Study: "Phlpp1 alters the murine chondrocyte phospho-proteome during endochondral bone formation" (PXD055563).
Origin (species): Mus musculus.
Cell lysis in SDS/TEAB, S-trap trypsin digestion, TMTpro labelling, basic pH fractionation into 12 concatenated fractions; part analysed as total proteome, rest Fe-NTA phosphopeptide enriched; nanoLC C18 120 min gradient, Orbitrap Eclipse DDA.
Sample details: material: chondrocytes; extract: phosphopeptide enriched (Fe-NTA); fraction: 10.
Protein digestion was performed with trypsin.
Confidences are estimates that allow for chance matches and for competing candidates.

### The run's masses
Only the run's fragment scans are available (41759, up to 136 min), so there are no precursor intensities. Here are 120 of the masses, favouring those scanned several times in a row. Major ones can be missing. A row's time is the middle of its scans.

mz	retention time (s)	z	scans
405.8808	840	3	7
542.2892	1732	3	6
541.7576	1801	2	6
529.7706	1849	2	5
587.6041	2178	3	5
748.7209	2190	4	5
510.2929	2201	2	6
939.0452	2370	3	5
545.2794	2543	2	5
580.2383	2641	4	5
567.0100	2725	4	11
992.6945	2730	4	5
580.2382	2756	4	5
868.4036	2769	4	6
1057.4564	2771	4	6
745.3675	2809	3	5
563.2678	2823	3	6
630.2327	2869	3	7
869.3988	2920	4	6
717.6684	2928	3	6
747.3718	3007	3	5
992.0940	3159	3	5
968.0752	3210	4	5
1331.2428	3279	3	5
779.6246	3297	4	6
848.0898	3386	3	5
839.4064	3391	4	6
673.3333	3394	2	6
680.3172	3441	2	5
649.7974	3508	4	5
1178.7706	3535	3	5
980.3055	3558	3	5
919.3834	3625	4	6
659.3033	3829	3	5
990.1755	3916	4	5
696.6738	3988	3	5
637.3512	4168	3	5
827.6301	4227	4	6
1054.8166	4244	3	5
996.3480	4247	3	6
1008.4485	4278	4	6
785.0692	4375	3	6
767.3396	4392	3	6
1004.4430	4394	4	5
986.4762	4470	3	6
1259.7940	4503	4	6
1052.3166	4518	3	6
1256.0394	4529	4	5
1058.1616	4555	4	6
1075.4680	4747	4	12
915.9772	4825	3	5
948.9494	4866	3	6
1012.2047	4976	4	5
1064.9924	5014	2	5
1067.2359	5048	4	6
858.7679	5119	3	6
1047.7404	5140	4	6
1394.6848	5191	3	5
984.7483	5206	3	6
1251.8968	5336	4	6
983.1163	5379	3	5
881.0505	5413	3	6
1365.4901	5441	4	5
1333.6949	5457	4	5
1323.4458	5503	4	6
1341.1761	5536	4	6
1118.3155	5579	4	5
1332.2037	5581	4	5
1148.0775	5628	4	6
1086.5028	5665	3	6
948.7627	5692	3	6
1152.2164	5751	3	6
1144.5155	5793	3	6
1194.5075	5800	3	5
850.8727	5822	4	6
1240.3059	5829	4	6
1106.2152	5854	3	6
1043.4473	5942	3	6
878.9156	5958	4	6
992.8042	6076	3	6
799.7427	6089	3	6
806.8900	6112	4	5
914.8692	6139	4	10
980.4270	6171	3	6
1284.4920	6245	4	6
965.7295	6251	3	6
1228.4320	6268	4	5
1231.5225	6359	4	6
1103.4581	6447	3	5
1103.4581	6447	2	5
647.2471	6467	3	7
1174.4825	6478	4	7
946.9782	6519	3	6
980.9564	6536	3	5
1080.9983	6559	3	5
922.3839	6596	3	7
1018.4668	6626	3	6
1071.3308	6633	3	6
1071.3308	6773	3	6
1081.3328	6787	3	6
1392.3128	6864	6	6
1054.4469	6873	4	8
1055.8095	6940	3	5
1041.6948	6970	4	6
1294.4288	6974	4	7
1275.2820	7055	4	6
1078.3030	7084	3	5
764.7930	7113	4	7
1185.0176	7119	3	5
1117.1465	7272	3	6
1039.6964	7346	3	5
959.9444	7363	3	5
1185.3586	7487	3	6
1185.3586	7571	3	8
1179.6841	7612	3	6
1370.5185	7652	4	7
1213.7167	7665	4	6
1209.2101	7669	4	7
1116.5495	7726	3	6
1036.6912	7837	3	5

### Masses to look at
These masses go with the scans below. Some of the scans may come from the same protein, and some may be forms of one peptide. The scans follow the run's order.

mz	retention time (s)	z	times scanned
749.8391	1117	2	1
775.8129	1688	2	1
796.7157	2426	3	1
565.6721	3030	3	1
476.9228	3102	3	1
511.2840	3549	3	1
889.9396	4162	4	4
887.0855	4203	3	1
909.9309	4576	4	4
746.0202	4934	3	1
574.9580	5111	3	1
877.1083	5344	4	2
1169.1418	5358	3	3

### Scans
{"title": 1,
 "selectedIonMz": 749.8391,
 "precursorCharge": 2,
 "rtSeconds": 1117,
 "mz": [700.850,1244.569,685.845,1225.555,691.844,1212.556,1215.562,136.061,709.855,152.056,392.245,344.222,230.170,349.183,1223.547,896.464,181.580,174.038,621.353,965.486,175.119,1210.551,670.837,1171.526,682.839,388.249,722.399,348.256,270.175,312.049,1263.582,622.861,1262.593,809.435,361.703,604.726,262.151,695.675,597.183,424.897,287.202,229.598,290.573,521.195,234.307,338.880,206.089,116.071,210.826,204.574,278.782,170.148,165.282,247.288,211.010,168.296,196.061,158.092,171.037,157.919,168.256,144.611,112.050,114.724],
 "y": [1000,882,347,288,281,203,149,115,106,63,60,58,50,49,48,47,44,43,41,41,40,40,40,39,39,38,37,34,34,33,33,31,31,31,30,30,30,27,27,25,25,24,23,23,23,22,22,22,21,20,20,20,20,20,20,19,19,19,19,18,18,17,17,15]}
Peak annotations: 175.12 (y1 +R) | 262.15 (y2 +S) | 349.18 (y3 +S) | 392.25 (b1 +[TMTpro]-S) | 621.35 (b4 +ASA) | 722.40 (b5 +T) | 809.44 (b6 +S) | 896.46 (b7 +S) | 158.09 (y1-NH3) | 965.49 (b8-H3PO4) | 700.85 (p-H3PO4++)
Best hit: [TMTpro]-SASATSSS[Phospho]SSSR (tentative); else [TMTpro]-SASATSSSS[Phospho]SSR (speculative); else [TMTpro]-SASATSS[Phospho]SSSSR (speculative)
Localization is not certain.
Protein: Cyclin-dependent kinase 13 (Cdk13, Q69ZA1)

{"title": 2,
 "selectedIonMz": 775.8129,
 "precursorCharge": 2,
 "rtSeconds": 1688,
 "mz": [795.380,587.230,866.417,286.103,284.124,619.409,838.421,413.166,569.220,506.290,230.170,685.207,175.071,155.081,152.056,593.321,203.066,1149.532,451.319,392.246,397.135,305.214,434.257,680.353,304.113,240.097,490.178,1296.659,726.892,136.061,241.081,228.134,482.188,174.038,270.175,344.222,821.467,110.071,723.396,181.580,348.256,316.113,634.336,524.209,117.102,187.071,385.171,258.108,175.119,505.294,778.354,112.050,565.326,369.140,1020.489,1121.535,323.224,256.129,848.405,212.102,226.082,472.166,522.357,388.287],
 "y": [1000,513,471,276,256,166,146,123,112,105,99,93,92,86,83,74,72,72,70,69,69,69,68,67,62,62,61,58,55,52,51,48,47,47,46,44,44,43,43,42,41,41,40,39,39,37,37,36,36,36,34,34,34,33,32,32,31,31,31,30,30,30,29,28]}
Peak annotations: 685.21 (y6) | 392.25 (b1 +[TMTpro]-S) | 506.29 (b2 +N) | 593.32 (b3 +S) | 680.35 (b4 +S) | 795.38 (b5 +D) | 866.42 (b6 +A) | 1020.49 (b8 +PG) | 1149.53 (b9 +E) | 175.07 (y2-H3PO4) | 304.11 (y3-H3PO4) | 490.18 (y5-H3PO4) | 587.23 (y6-H3PO4) | 778.35 (b5-NH3) | 848.41 (b6-H2O) | 565.33 (a3) | 838.42 (a6) | 1121.54 (a9) | 155.08 (internal PG) | 187.07 (internal DA) | 203.07 (internal SD) | 284.12 (internal DAP) | 316.11 (internal GEE) | 413.17 (internal PGEE) | 305.21 (tag ion)
Best hit: [TMTpro]-SNSSDAPGEES[Phospho]S (good); else [TMTpro]-SNSSDAPGEESS[Phospho] (speculative)
Localization is not certain.
Protein: Nucleolar RNA helicase 2 (Ddx21, Q9JIK5)

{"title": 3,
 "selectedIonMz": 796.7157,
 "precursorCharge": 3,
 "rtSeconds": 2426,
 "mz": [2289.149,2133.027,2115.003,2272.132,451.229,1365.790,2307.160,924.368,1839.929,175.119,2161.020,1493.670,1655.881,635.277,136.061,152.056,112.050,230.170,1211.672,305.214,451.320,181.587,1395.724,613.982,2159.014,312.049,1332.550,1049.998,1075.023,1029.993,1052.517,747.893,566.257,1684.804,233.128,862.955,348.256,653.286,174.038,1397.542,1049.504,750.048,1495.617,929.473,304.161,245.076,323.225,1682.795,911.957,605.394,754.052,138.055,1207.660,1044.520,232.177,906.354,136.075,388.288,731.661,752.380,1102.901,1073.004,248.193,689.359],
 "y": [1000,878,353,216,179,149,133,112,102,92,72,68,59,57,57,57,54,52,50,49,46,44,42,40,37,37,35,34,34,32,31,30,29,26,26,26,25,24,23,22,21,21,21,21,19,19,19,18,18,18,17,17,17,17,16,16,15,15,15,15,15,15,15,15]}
Peak annotations: 175.12 (y1 +R) | 304.16 (y2 +E) | 451.23 (y3 +F) | 566.26 (y4 +D) | 1655.88 (b10) | 635.28 (y5-H3PO4) | 924.37 (y8-H3PO4) | 1397.54 (y13-H3PO4) | 862.96 (b11-H3PO4++) | 1839.93 (b12-H3PO4) | 305.21 (tag ion)
Best hit: [TMTpro]-RK[TMTpro]PSSSDSSDS[Phospho]DFER (tentative); else [TMTpro]-RK[TMTpro]PSSSDSS[Phospho]DSDFER (speculative); else [TMTpro]-RK[TMTpro]PSSSDS[Phospho]SDSDFER (speculative)
Localization is not certain.
Protein: DNA topoisomerase 2-alpha (Top2a, Q01320)

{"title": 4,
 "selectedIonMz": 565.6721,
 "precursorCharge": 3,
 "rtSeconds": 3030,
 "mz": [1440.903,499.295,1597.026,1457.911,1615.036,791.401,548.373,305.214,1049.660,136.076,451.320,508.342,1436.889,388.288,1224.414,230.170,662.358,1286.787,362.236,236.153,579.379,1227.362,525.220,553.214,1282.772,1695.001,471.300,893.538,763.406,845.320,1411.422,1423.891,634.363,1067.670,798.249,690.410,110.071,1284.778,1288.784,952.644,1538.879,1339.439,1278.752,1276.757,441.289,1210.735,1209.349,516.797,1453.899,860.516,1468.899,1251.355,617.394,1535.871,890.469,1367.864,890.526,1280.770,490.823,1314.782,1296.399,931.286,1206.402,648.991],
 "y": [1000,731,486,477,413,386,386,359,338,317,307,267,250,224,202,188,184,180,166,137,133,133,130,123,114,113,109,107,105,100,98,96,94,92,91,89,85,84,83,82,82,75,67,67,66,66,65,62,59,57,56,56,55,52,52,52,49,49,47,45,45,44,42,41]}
Peak annotations: 451.32 (y1 +K[TMTpro]) | 548.37 (y2 +P) | 441.29 (b3++ +[TMTpro]-K[TMTpro]SG) | 490.82 (b4++ +V) | 617.39 (y3-H3PO4) | 860.52 (y6-H3PO4) | 1049.66 (b5-H3PO4) | 1695.00 (p) | 305.21 (tag ion)
Best hit: [TMTpro]-K[TMTpro]SGVS[Phospho]PK[TMTpro] (good)
Protein: Protein polybromo-1 (Pbrm1, Q8BSQ9)

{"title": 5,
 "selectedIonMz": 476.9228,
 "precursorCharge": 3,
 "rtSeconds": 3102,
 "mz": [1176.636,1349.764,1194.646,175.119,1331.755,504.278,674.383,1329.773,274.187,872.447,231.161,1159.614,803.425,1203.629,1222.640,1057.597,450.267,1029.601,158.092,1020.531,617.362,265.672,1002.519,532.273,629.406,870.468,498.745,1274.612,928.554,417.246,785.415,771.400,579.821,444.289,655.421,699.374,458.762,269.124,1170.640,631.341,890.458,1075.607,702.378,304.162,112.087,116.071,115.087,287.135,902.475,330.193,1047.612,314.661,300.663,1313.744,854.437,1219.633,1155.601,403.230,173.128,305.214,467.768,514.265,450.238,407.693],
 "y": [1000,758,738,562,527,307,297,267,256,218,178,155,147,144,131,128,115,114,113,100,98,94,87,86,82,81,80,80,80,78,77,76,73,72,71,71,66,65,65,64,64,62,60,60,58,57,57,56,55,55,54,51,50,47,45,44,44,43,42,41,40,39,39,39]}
Peak annotations: 175.12 (y1 +R) | 274.19 (y2 +V) | 403.23 (y3 +E) | 532.27 (y4 +E) | 631.34 (y5 +V) | 702.38 (y6 +A) | 231.16 (b1++ +[TMTpro]-R) | 158.09 (y1-NH3) | 514.27 (y4-H2O) | 771.40 (y7-H3PO4) | 870.47 (y8-H3PO4) | 629.41 (b3-H3PO4) | 928.55 (b6-H3PO4) | 1057.60 (b7-H3PO4) | 112.09 (Imm-R-NH3) | 305.21 (tag ion)
Best hit: [TMTpro]-RVS[Phospho]AVEEVR (firm)
Protein: ADP-ribosylation factor-binding protein GGA2 (Gga2, Q6P5E6)

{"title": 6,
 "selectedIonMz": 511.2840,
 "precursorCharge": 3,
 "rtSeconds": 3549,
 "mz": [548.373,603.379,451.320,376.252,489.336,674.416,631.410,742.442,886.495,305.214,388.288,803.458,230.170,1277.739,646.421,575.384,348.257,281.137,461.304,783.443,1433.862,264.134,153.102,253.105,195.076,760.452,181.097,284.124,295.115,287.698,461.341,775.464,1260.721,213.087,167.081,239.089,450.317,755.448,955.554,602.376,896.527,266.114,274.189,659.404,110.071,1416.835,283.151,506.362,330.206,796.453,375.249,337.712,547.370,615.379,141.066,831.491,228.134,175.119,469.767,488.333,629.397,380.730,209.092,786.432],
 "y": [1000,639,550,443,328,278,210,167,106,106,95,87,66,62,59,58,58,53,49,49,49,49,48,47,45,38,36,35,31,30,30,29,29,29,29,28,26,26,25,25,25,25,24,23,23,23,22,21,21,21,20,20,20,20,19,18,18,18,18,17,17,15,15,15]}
Peak annotations: 451.32 (y1 +K[TMTpro]) | 548.37 (y2 +P) | 376.25 (b1 +[TMTpro]-A) | 489.34 (b2 +L) | 603.38 (b3 +N) | 674.42 (b4 +A) | 803.46 (b5 +E) | 631.41 (y3-H3PO4) | 760.45 (y4-H3PO4) | 380.73 (y4-H3PO4++) | 831.49 (y5-H3PO4) | 786.43 (b5-NH3) | 886.50 (b6-H3PO4) | 348.26 (a1) | 461.34 (a2) | 575.38 (a3) | 646.42 (a4) | 775.46 (a5) | 228.13 (internal LN) | 305.21 (tag ion)
Best hit: [TMTpro]-ALNAET[Phospho]PK[TMTpro] (firm)
Protein: 7SK snRNA methylphosphate capping enzyme (Mepce, Q8K3A9)

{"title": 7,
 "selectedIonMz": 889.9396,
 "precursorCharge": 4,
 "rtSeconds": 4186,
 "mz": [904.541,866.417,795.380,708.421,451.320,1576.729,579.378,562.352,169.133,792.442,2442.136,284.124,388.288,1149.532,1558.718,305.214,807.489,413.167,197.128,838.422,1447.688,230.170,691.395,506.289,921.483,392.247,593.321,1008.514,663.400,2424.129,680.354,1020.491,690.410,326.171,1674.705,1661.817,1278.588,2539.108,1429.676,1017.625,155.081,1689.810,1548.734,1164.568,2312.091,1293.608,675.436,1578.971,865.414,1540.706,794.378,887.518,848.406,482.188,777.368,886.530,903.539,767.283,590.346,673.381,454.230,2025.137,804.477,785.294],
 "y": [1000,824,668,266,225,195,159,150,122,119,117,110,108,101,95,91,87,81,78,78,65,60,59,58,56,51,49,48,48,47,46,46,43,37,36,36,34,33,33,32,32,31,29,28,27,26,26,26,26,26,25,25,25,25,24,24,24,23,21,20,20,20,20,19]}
Peak annotations: 451.32 (y1 +K[TMTpro]) | 579.38 (y2 +Q) | 708.42 (y3 +E) | 807.49 (y4 +V) | 904.54 (y5 +P) | 1017.63 (y6 +I) | 1578.97 (y8 +K[TMTpro]E) | 2025.14 (y12) | 392.25 (b1 +[TMTpro]-S) | 506.29 (b2 +N) | 593.32 (b3 +S) | 680.35 (b4 +S) | 795.38 (b5 +D) | 866.42 (b6 +A) | 1020.49 (b8 +PG) | 1149.53 (b9 +E) | 562.35 (y2-NH3) | 690.41 (y3-H2O) | 691.40 (y3-NH3) | 886.53 (y5-H2O) | 887.52 (y5-NH3) | 777.37 (b5-H2O) | 848.41 (b6-H2O) | 2442.14 (b18-H3PO4) | 838.42 (a6) | 155.08 (internal PG) | 169.13 (internal PV-CO) | 197.13 (internal PV) | 284.12 (internal DAP) | 326.17 (internal PVE) | 413.17 (internal PGEE) | 454.23 (internal PVEQ) | 663.40 (internal TEK[TMTpro]) | 675.44 (internal K[TMTpro]EI) | 792.44 (internal ETEK[TMTpro]) | 804.48 (internal EK[TMTpro]EI) | 305.21 (tag ion)
Best hit: [TMTpro]-SNSSDAPGEES[Phospho]SSETEK[TMTpro]EIPVEQK[TMTpro] (tentative); else [TMTpro]-SNSSDAPGEESS[Phospho]SETEK[TMTpro]EIPVEQK[TMTpro] (tentative); else [TMTpro]-SNSSDAPGEESSS[Phospho]ETEK[TMTpro]EIPVEQK[TMTpro] (speculative)
Localization is not certain.
Protein: Nucleolar RNA helicase 2 (Ddx21, Q9JIK5)

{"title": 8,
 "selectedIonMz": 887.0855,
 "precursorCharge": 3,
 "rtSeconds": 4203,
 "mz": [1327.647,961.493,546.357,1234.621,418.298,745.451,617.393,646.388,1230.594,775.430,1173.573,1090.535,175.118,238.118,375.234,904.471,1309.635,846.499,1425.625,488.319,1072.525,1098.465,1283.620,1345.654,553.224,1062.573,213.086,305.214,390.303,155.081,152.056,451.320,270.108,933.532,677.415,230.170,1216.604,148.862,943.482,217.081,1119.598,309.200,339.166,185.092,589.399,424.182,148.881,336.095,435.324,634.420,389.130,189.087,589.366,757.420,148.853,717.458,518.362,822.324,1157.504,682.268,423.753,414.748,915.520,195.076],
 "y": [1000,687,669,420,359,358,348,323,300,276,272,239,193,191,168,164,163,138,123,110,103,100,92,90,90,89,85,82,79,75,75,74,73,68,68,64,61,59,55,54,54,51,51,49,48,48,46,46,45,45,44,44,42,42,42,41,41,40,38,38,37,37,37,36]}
Peak annotations: 175.12 (y1 +R) | 375.23 (y3 +TV) | 488.32 (y4 +I) | 589.37 (y5 +T) | 646.39 (y6 +G) | 775.43 (y7 +E) | 904.47 (y8 +E) | 961.49 (y9 +G) | 1090.54 (y10 +E) | 1425.63 (y13 +PGT[Phospho]) | 418.30 (b1 +[TMTpro]-L) | 546.36 (b2 +Q) | 617.39 (b3 +A) | 745.45 (b4 +Q) | 846.50 (b5 +T) | 933.53 (b6 +S) | 1062.57 (b7 +E) | 1119.60 (b8 +G) | 1234.62 (b9 +D) | 757.42 (y7-H2O) | 943.48 (y9-H2O) | 1072.53 (y10-H2O) | 1173.57 (y11-H3PO4) | 1230.59 (y12-H3PO4) | 1327.65 (y13-H3PO4) | 915.52 (b6-H2O) | 1216.60 (b9-H2O) | 390.30 (a1) | 518.36 (a2) | 589.40 (a3) | 717.46 (a4) | 155.08 (internal PG) | 185.09 (internal DP-CO) | 189.09 (internal TS) | 213.09 (internal DP) | 217.08 (internal SE) | 270.11 (internal GDP) | 336.10 (internal PGT[Phospho]) | 389.13 (internal SEGD) | 305.21 (tag ion)
Best hit: [TMTpro]-LQAQTSEGDPGT[Phospho]EGEEGTITVR (firm)
Protein: 7SK snRNA methylphosphate capping enzyme (Mepce, Q8K3A9)

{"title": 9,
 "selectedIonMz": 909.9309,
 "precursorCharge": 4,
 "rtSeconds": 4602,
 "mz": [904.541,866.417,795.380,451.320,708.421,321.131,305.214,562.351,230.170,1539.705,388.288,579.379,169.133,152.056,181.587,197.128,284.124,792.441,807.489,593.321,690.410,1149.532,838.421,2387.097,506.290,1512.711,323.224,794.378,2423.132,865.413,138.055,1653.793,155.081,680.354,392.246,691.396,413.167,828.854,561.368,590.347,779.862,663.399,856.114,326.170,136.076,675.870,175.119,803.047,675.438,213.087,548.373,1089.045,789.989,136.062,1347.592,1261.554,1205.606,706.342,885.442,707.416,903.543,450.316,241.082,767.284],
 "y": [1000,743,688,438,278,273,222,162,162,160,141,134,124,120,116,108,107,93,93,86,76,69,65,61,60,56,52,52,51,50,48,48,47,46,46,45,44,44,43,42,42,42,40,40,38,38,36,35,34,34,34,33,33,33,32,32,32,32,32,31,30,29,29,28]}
Peak annotations: 451.32 (y1 +K[TMTpro]) | 579.38 (y2 +Q) | 708.42 (y3 +E) | 807.49 (y4 +V) | 904.54 (y5 +P) | 789.99 (y8++ +K[TMTpro]EI) | 392.25 (b1 +[TMTpro]-S) | 506.29 (b2 +N) | 593.32 (b3 +S) | 680.35 (b4 +S) | 795.38 (b5 +D) | 866.42 (b6 +A) | 1149.53 (b9 +PGE) | 561.37 (y2-H2O) | 562.35 (y2-NH3) | 690.41 (y3-H2O) | 691.40 (y3-NH3) | 1261.55 (b10-NH3) | 1347.59 (b11-H3PO4) | 838.42 (a6) | 885.44 (p-H3PO4++++) | 155.08 (internal PG) | 169.13 (internal PV-CO) | 197.13 (internal PV) | 284.12 (internal DAP) | 326.17 (internal PVE) | 413.17 (internal PGEE) | 663.40 (internal TEK[TMTpro]) | 675.44 (internal K[TMTpro]EI) | 792.44 (internal ETEK[TMTpro]) | 305.21 (tag ion)
Best hit: [TMTpro]-SNSSDAPGEES[Phospho]S[Phospho]SETEK[TMTpro]EIPVEQK[TMTpro] (speculative); else [TMTpro]-SNSSDAPGEES[Phospho]SS[Phospho]ETEK[TMTpro]EIPVEQK[TMTpro] (speculative); else [TMTpro]-SNSSDAPGEESS[Phospho]S[Phospho]ETEK[TMTpro]EIPVEQK[TMTpro] (speculative); else [TMTpro]-SNSSDAPGEES[Phospho]SSET[Phospho]EK[TMTpro]EIPVEQK[TMTpro] (speculative)
Localization is not certain.
Protein: Nucleolar RNA helicase 2 (Ddx21, Q9JIK5)

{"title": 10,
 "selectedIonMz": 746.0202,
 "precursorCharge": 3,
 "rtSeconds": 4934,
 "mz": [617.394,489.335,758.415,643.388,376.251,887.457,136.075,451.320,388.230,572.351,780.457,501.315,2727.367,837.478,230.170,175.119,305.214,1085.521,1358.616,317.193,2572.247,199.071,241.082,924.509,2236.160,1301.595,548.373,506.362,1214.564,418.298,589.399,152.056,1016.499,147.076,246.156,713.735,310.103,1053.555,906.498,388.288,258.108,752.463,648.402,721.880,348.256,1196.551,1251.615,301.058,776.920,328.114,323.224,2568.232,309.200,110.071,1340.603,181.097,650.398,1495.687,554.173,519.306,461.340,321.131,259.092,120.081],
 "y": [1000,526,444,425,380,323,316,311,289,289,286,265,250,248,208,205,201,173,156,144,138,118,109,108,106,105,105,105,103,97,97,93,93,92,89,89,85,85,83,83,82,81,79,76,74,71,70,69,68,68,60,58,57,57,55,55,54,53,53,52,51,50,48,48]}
Peak annotations: 175.12 (y1 +R) | 246.16 (y2 +A) | 317.19 (y3 +A) | 388.23 (y4 +A) | 501.32 (y5 +L) | 572.35 (y6 +A) | 643.39 (y7 +A) | 758.42 (y8 +D) | 887.46 (y9 +E) | 1016.50 (y10 +E) | 376.25 (b1 +[TMTpro]-A) | 489.34 (b2 +L) | 617.39 (b3 +Q) | 780.46 (b4 +Y) | 837.48 (b5 +G) | 924.51 (b6 +S) | 1053.56 (b7 +E) | 1085.52 (y11-H3PO4) | 1214.56 (y12-H3PO4) | 1301.60 (y13-H3PO4) | 1358.62 (y14-H3PO4) | 906.50 (b6-H2O) | 1251.62 (b9-H3PO4) | 1495.69 (b11-H3PO4) | 348.26 (a1) | 461.34 (a2) | 589.40 (a3) | 752.46 (a4) | 241.08 (internal EE-H2O) | 258.11 (internal DAA) | 259.09 (internal EE) | 136.08 (Imm-Y) | 305.21 (tag ion)
Best hit: [TMTpro]-ALQYGSES[Phospho]EEDAALAAAR (firm)
Protein: Protein polybromo-1 (Pbrm1, Q8BSQ9)

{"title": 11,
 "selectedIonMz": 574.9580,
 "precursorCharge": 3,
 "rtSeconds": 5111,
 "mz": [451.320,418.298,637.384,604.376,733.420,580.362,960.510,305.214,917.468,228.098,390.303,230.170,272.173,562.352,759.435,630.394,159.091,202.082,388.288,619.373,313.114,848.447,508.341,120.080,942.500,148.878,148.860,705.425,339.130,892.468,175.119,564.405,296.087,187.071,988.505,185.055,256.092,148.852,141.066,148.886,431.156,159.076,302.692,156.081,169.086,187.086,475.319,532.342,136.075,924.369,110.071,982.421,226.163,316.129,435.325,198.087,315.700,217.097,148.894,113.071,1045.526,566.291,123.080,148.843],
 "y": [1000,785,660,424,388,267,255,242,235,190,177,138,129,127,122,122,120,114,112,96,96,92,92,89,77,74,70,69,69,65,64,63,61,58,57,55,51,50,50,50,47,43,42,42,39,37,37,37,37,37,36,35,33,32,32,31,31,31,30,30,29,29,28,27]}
Peak annotations: 451.32 (y1 +K[TMTpro]) | 226.16 (y1++) | 580.36 (y2 +E) | 637.38 (y3 +G) | 418.30 (b1 +[TMTpro]-L) | 604.38 (b2 +W) | 733.42 (b3 +E) | 848.45 (b4 +D) | 562.35 (y2-H2O) | 619.37 (y3-H2O) | 892.47 (y6-H3PO4) | 917.47 (b5-H3PO4) | 988.51 (b6-H3PO4) | 1045.53 (b7-H3PO4) | 390.30 (a1) | 705.43 (a3) | 159.08 (internal GE-CO) | 187.07 (internal GE) | 316.13 (internal WE) | 431.16 (internal WED) | 159.09 (Imm-W) | 305.21 (tag ion)
Best hit: [TMTpro]-LWEDS[Phospho]AGEK[TMTpro] (firm)
Protein: Protein polybromo-1 (Pbrm1, Q8BSQ9)

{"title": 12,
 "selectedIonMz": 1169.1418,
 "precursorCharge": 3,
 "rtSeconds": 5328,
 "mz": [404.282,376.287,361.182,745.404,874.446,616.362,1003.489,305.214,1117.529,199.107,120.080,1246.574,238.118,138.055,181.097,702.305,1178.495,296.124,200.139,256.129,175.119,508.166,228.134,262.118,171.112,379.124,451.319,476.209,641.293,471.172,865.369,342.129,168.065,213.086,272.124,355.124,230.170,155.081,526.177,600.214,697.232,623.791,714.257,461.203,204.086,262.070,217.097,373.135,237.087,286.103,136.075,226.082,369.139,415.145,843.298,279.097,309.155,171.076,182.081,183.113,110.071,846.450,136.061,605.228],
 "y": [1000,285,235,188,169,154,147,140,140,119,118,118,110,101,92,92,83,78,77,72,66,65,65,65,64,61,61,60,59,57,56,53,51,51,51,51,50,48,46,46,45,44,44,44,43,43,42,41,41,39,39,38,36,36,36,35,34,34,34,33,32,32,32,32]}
Peak annotations: 182.08 (y1 +Y) | 296.12 (y2 +N) | 641.29 (y5 +PTF) | 404.28 (b1 +[TMTpro]-V) | 616.36 (b3 +PD) | 745.40 (b4 +E) | 874.45 (b5 +E) | 1003.49 (b6 +E) | 1117.53 (b7 +N) | 1246.57 (b8 +E) | 279.10 (y2-NH3) | 376.29 (a1) | 846.45 (a5) | 155.08 (internal GP) | 171.11 (internal PT-CO) | 181.10 (internal PT-H2O) | 199.11 (internal PT) | 213.09 (internal PD) | 238.12 (internal GPT-H2O) | 256.13 (internal GPT) | 262.12 (internal FN) | 272.12 (internal AAE) | 342.13 (internal PDE) | 355.12 (internal EEN-H2O) | 373.14 (internal EEN) | 471.17 (internal PDEE) | 600.21 (internal PDEEE) | 714.26 (internal PDEEEN) | 120.08 (Imm-F) | 136.08 (Imm-Y) | 305.21 (tag ion)
Best hit: [TMTpro]-VPDEEENEESDTETSTSDS[Phospho]AAEAGPTFNY (speculative); else [TMTpro]-VPDEEENEESDTETSTS[Phospho]DSAAEAGPTFNY (speculative); else [TMTpro]-VPDEEENEESDTETS[Phospho]TSDSAAEAGPTFNY (speculative); else [TMTpro]-VPDEEENEES[Phospho]DTETSTSDSAAEAGPTFNY (speculative)
Localization is not certain.
Protein: DNA topoisomerase 2-alpha (Top2a, Q01320), if the peptide is right

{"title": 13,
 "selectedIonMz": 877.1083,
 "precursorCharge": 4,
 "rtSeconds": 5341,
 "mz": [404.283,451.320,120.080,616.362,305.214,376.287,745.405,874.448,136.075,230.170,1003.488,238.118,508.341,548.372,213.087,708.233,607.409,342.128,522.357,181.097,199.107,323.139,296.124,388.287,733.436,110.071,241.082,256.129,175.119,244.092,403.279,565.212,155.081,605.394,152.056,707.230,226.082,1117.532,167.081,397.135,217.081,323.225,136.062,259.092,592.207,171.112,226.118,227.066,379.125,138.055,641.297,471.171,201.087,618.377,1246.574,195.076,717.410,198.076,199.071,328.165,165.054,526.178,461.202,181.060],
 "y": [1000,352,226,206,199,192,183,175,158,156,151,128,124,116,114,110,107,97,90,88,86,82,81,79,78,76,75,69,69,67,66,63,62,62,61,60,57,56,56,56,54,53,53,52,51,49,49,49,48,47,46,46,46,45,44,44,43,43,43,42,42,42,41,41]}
Peak annotations: 296.12 (y2 +NY) | 641.30 (y5 +PTF) | 404.28 (b1 +[TMTpro]-V) | 616.36 (b3 +PD) | 745.41 (b4 +E) | 874.45 (b5 +E) | 1003.49 (b6 +E) | 1117.53 (b7 +N) | 1246.57 (b8 +E) | 376.29 (a1) | 717.41 (a4) | 226.12 (internal AGP) | 238.12 (internal GPT-H2O) | 256.13 (internal GPT) | 342.13 (internal PDE) | 471.17 (internal PDEE) | 120.08 (Imm-F) | 136.08 (Imm-Y) | 305.21 (tag ion)
Best hit: [TMTpro]-VPDEEENEES[Phospho]DTETSTSDSAAEAGPTFNY (speculative); else [TMTpro]-VPDEEENEESDTETSTSDS[Phospho]AAEAGPTFNY (speculative); else [TMTpro]-VPDEEENEESDTETS[Phospho]TSDSAAEAGPTFNY (speculative); else [TMTpro]-VPDEEENEESDTETSTS[Phospho]DSAAEAGPTFNY (speculative)
Localization is not certain.
Protein: DNA topoisomerase 2-alpha (Top2a, Q01320), if the peptide is right

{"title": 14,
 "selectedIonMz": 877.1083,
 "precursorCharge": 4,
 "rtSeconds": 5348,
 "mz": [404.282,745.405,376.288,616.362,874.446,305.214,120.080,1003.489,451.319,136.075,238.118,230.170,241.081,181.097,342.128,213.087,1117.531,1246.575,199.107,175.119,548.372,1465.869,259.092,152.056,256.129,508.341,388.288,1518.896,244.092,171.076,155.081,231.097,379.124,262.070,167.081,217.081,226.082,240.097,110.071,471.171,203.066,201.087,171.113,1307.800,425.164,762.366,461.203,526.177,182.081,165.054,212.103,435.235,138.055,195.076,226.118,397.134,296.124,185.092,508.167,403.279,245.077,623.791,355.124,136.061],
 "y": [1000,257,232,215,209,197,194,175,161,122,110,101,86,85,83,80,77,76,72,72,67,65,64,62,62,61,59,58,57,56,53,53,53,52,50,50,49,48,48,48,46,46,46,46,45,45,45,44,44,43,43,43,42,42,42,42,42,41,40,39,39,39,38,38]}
Peak annotations: 182.08 (y1 +Y) | 296.12 (y2 +N) | 404.28 (b1 +[TMTpro]-V) | 616.36 (b3 +PD) | 745.41 (b4 +E) | 874.45 (b5 +E) | 1003.49 (b6 +E) | 1117.53 (b7 +N) | 1246.58 (b8 +E) | 376.29 (a1) | 155.08 (internal GP) | 171.11 (internal PT-CO) | 181.10 (internal PT-H2O) | 185.09 (internal PD-CO) | 199.11 (internal PT) | 201.09 (internal AE) | 203.07 (internal SD) | 213.09 (internal PD) | 217.08 (internal DT) | 226.08 (internal EN-H2O) | 226.12 (internal AGP) | 231.10 (internal TE) | 238.12 (internal GPT-H2O) | 241.08 (internal EE-H2O) | 244.09 (internal EN) | 245.08 (internal DE) | 256.13 (internal GPT) | 259.09 (internal EE) | 342.13 (internal PDE) | 471.17 (internal PDEE) | 120.08 (Imm-F) | 136.08 (Imm-Y) | 305.21 (tag ion)
Best hit: [TMTpro]-VPDEEENEES[Phospho]DTETSTSDSAAEAGPTFNY (speculative); else [TMTpro]-VPDEEENEESDTETSTSDS[Phospho]AAEAGPTFNY (speculative); else [TMTpro]-VPDEEENEESDTETSTS[Phospho]DSAAEAGPTFNY (speculative); else [TMTpro]-VPDEEENEESDTETS[Phospho]TSDSAAEAGPTFNY (speculative)
Localization is not certain.
Protein: DNA topoisomerase 2-alpha (Top2a, Q01320), if the peptide is right

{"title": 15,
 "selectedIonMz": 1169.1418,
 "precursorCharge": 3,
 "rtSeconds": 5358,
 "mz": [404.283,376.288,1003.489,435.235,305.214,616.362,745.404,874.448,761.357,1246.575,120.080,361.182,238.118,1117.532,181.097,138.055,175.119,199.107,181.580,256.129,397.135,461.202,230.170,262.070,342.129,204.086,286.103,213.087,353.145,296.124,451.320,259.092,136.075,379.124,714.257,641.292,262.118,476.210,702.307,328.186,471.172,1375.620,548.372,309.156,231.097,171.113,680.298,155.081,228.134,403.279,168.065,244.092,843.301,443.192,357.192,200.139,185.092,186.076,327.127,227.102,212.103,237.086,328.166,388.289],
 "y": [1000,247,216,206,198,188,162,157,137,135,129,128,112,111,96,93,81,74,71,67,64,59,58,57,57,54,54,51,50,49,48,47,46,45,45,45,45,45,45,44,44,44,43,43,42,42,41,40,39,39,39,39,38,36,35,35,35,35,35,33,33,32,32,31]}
Peak annotations: 296.12 (y2 +NY) | 443.19 (y3 +F) | 641.29 (y5 +PT) | 404.28 (b1 +[TMTpro]-V) | 616.36 (b3 +PD) | 745.40 (b4 +E) | 874.45 (b5 +E) | 1003.49 (b6 +E) | 1117.53 (b7 +N) | 1246.58 (b8 +E) | 1375.62 (b9 +E) | 680.30 (y6-H2O) | 376.29 (a1) | 155.08 (internal GP) | 171.11 (internal PT-CO) | 181.10 (internal PT-H2O) | 185.09 (internal PD-CO) | 199.11 (internal PT) | 213.09 (internal PD) | 231.10 (internal TE) | 238.12 (internal GPT-H2O) | 244.09 (internal EN) | 256.13 (internal GPT) | 259.09 (internal EE) | 262.12 (internal FN) | 342.13 (internal PDE) | 471.17 (internal PDEE) | 714.26 (internal PDEEEN) | 120.08 (Imm-F) | 136.08 (Imm-Y) | 305.21 (tag ion)
Best hit: [TMTpro]-VPDEEENEESDTETSTSDS[Phospho]AAEAGPTFNY (speculative); else [TMTpro]-VPDEEENEESDTETSTS[Phospho]DSAAEAGPTFNY (speculative); else [TMTpro]-VPDEEENEESDTETS[Phospho]TSDSAAEAGPTFNY (speculative); else [TMTpro]-VPDEEENEES[Phospho]DTETSTSDSAAEAGPTFNY (speculative)
Localization is not certain.
Protein: DNA topoisomerase 2-alpha (Top2a, Q01320), if the peptide is right

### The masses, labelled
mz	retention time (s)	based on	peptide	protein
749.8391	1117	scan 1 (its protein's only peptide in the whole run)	[TMTpro]-SASATSSS[Phospho]SSSR (site uncertain)	Cdk13 (rests on one peptide)
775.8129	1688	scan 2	[TMTpro]-SNSSDAPGEES[Phospho]S (site uncertain)	Ddx21
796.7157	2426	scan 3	[TMTpro]-RK[TMTpro]PSSSDSSDS[Phospho]DFER (site uncertain)	Top2a
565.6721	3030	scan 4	[TMTpro]-K[TMTpro]SGVS[Phospho]PK[TMTpro]	Pbrm1
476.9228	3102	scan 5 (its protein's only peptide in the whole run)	[TMTpro]-RVS[Phospho]AVEEVR	Gga2 (rests on one peptide)
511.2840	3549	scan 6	[TMTpro]-ALNAET[Phospho]PK[TMTpro]	Mepce
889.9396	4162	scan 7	[TMTpro]-SNSSDAPGEES[Phospho]SSETEK[TMTpro]EIPVEQK[TMTpro] (site uncertain)	Ddx21
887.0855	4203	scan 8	[TMTpro]-LQAQTSEGDPGT[Phospho]EGEEGTITVR	Mepce
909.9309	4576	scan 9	[TMTpro]-SNSSDAPGEES[Phospho]S[Phospho]SETEK[TMTpro]EIPVEQK[TMTpro] (site uncertain)	Ddx21
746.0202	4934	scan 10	[TMTpro]-ALQYGSES[Phospho]EEDAALAAAR	Pbrm1
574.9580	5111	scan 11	[TMTpro]-LWEDS[Phospho]AGEK[TMTpro]	Pbrm1
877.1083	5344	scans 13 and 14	[TMTpro]-VPDEEENEES[Phospho]DTETSTSDSAAEAGPTFNY (only a guess)	Top2a, if the peptide is right
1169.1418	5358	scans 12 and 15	[TMTpro]-VPDEEENEESDTETSTSDS[Phospho]AAEAGPTFNY (only a guess)	Top2a, if the peptide is right

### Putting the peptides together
- Scans 2, 7 and 9: 2 peptides of Nucleolar RNA helicase 2 (Ddx21, Q9JIK5). These scans cover residues 233-256 of its 851 residues.
- Scans 4, 10 and 11: 3 peptides of Protein polybromo-1 (Pbrm1, Q8BSQ9). These scans cover residues 348-365, 644-650 and 983-991 of its 1634 residues.
- Scans 6 and 8: 2 peptides of 7SK snRNA methylphosphate capping enzyme (Mepce, Q8K3A9). These scans cover residues 183-190 and 474-495 of its 666 residues.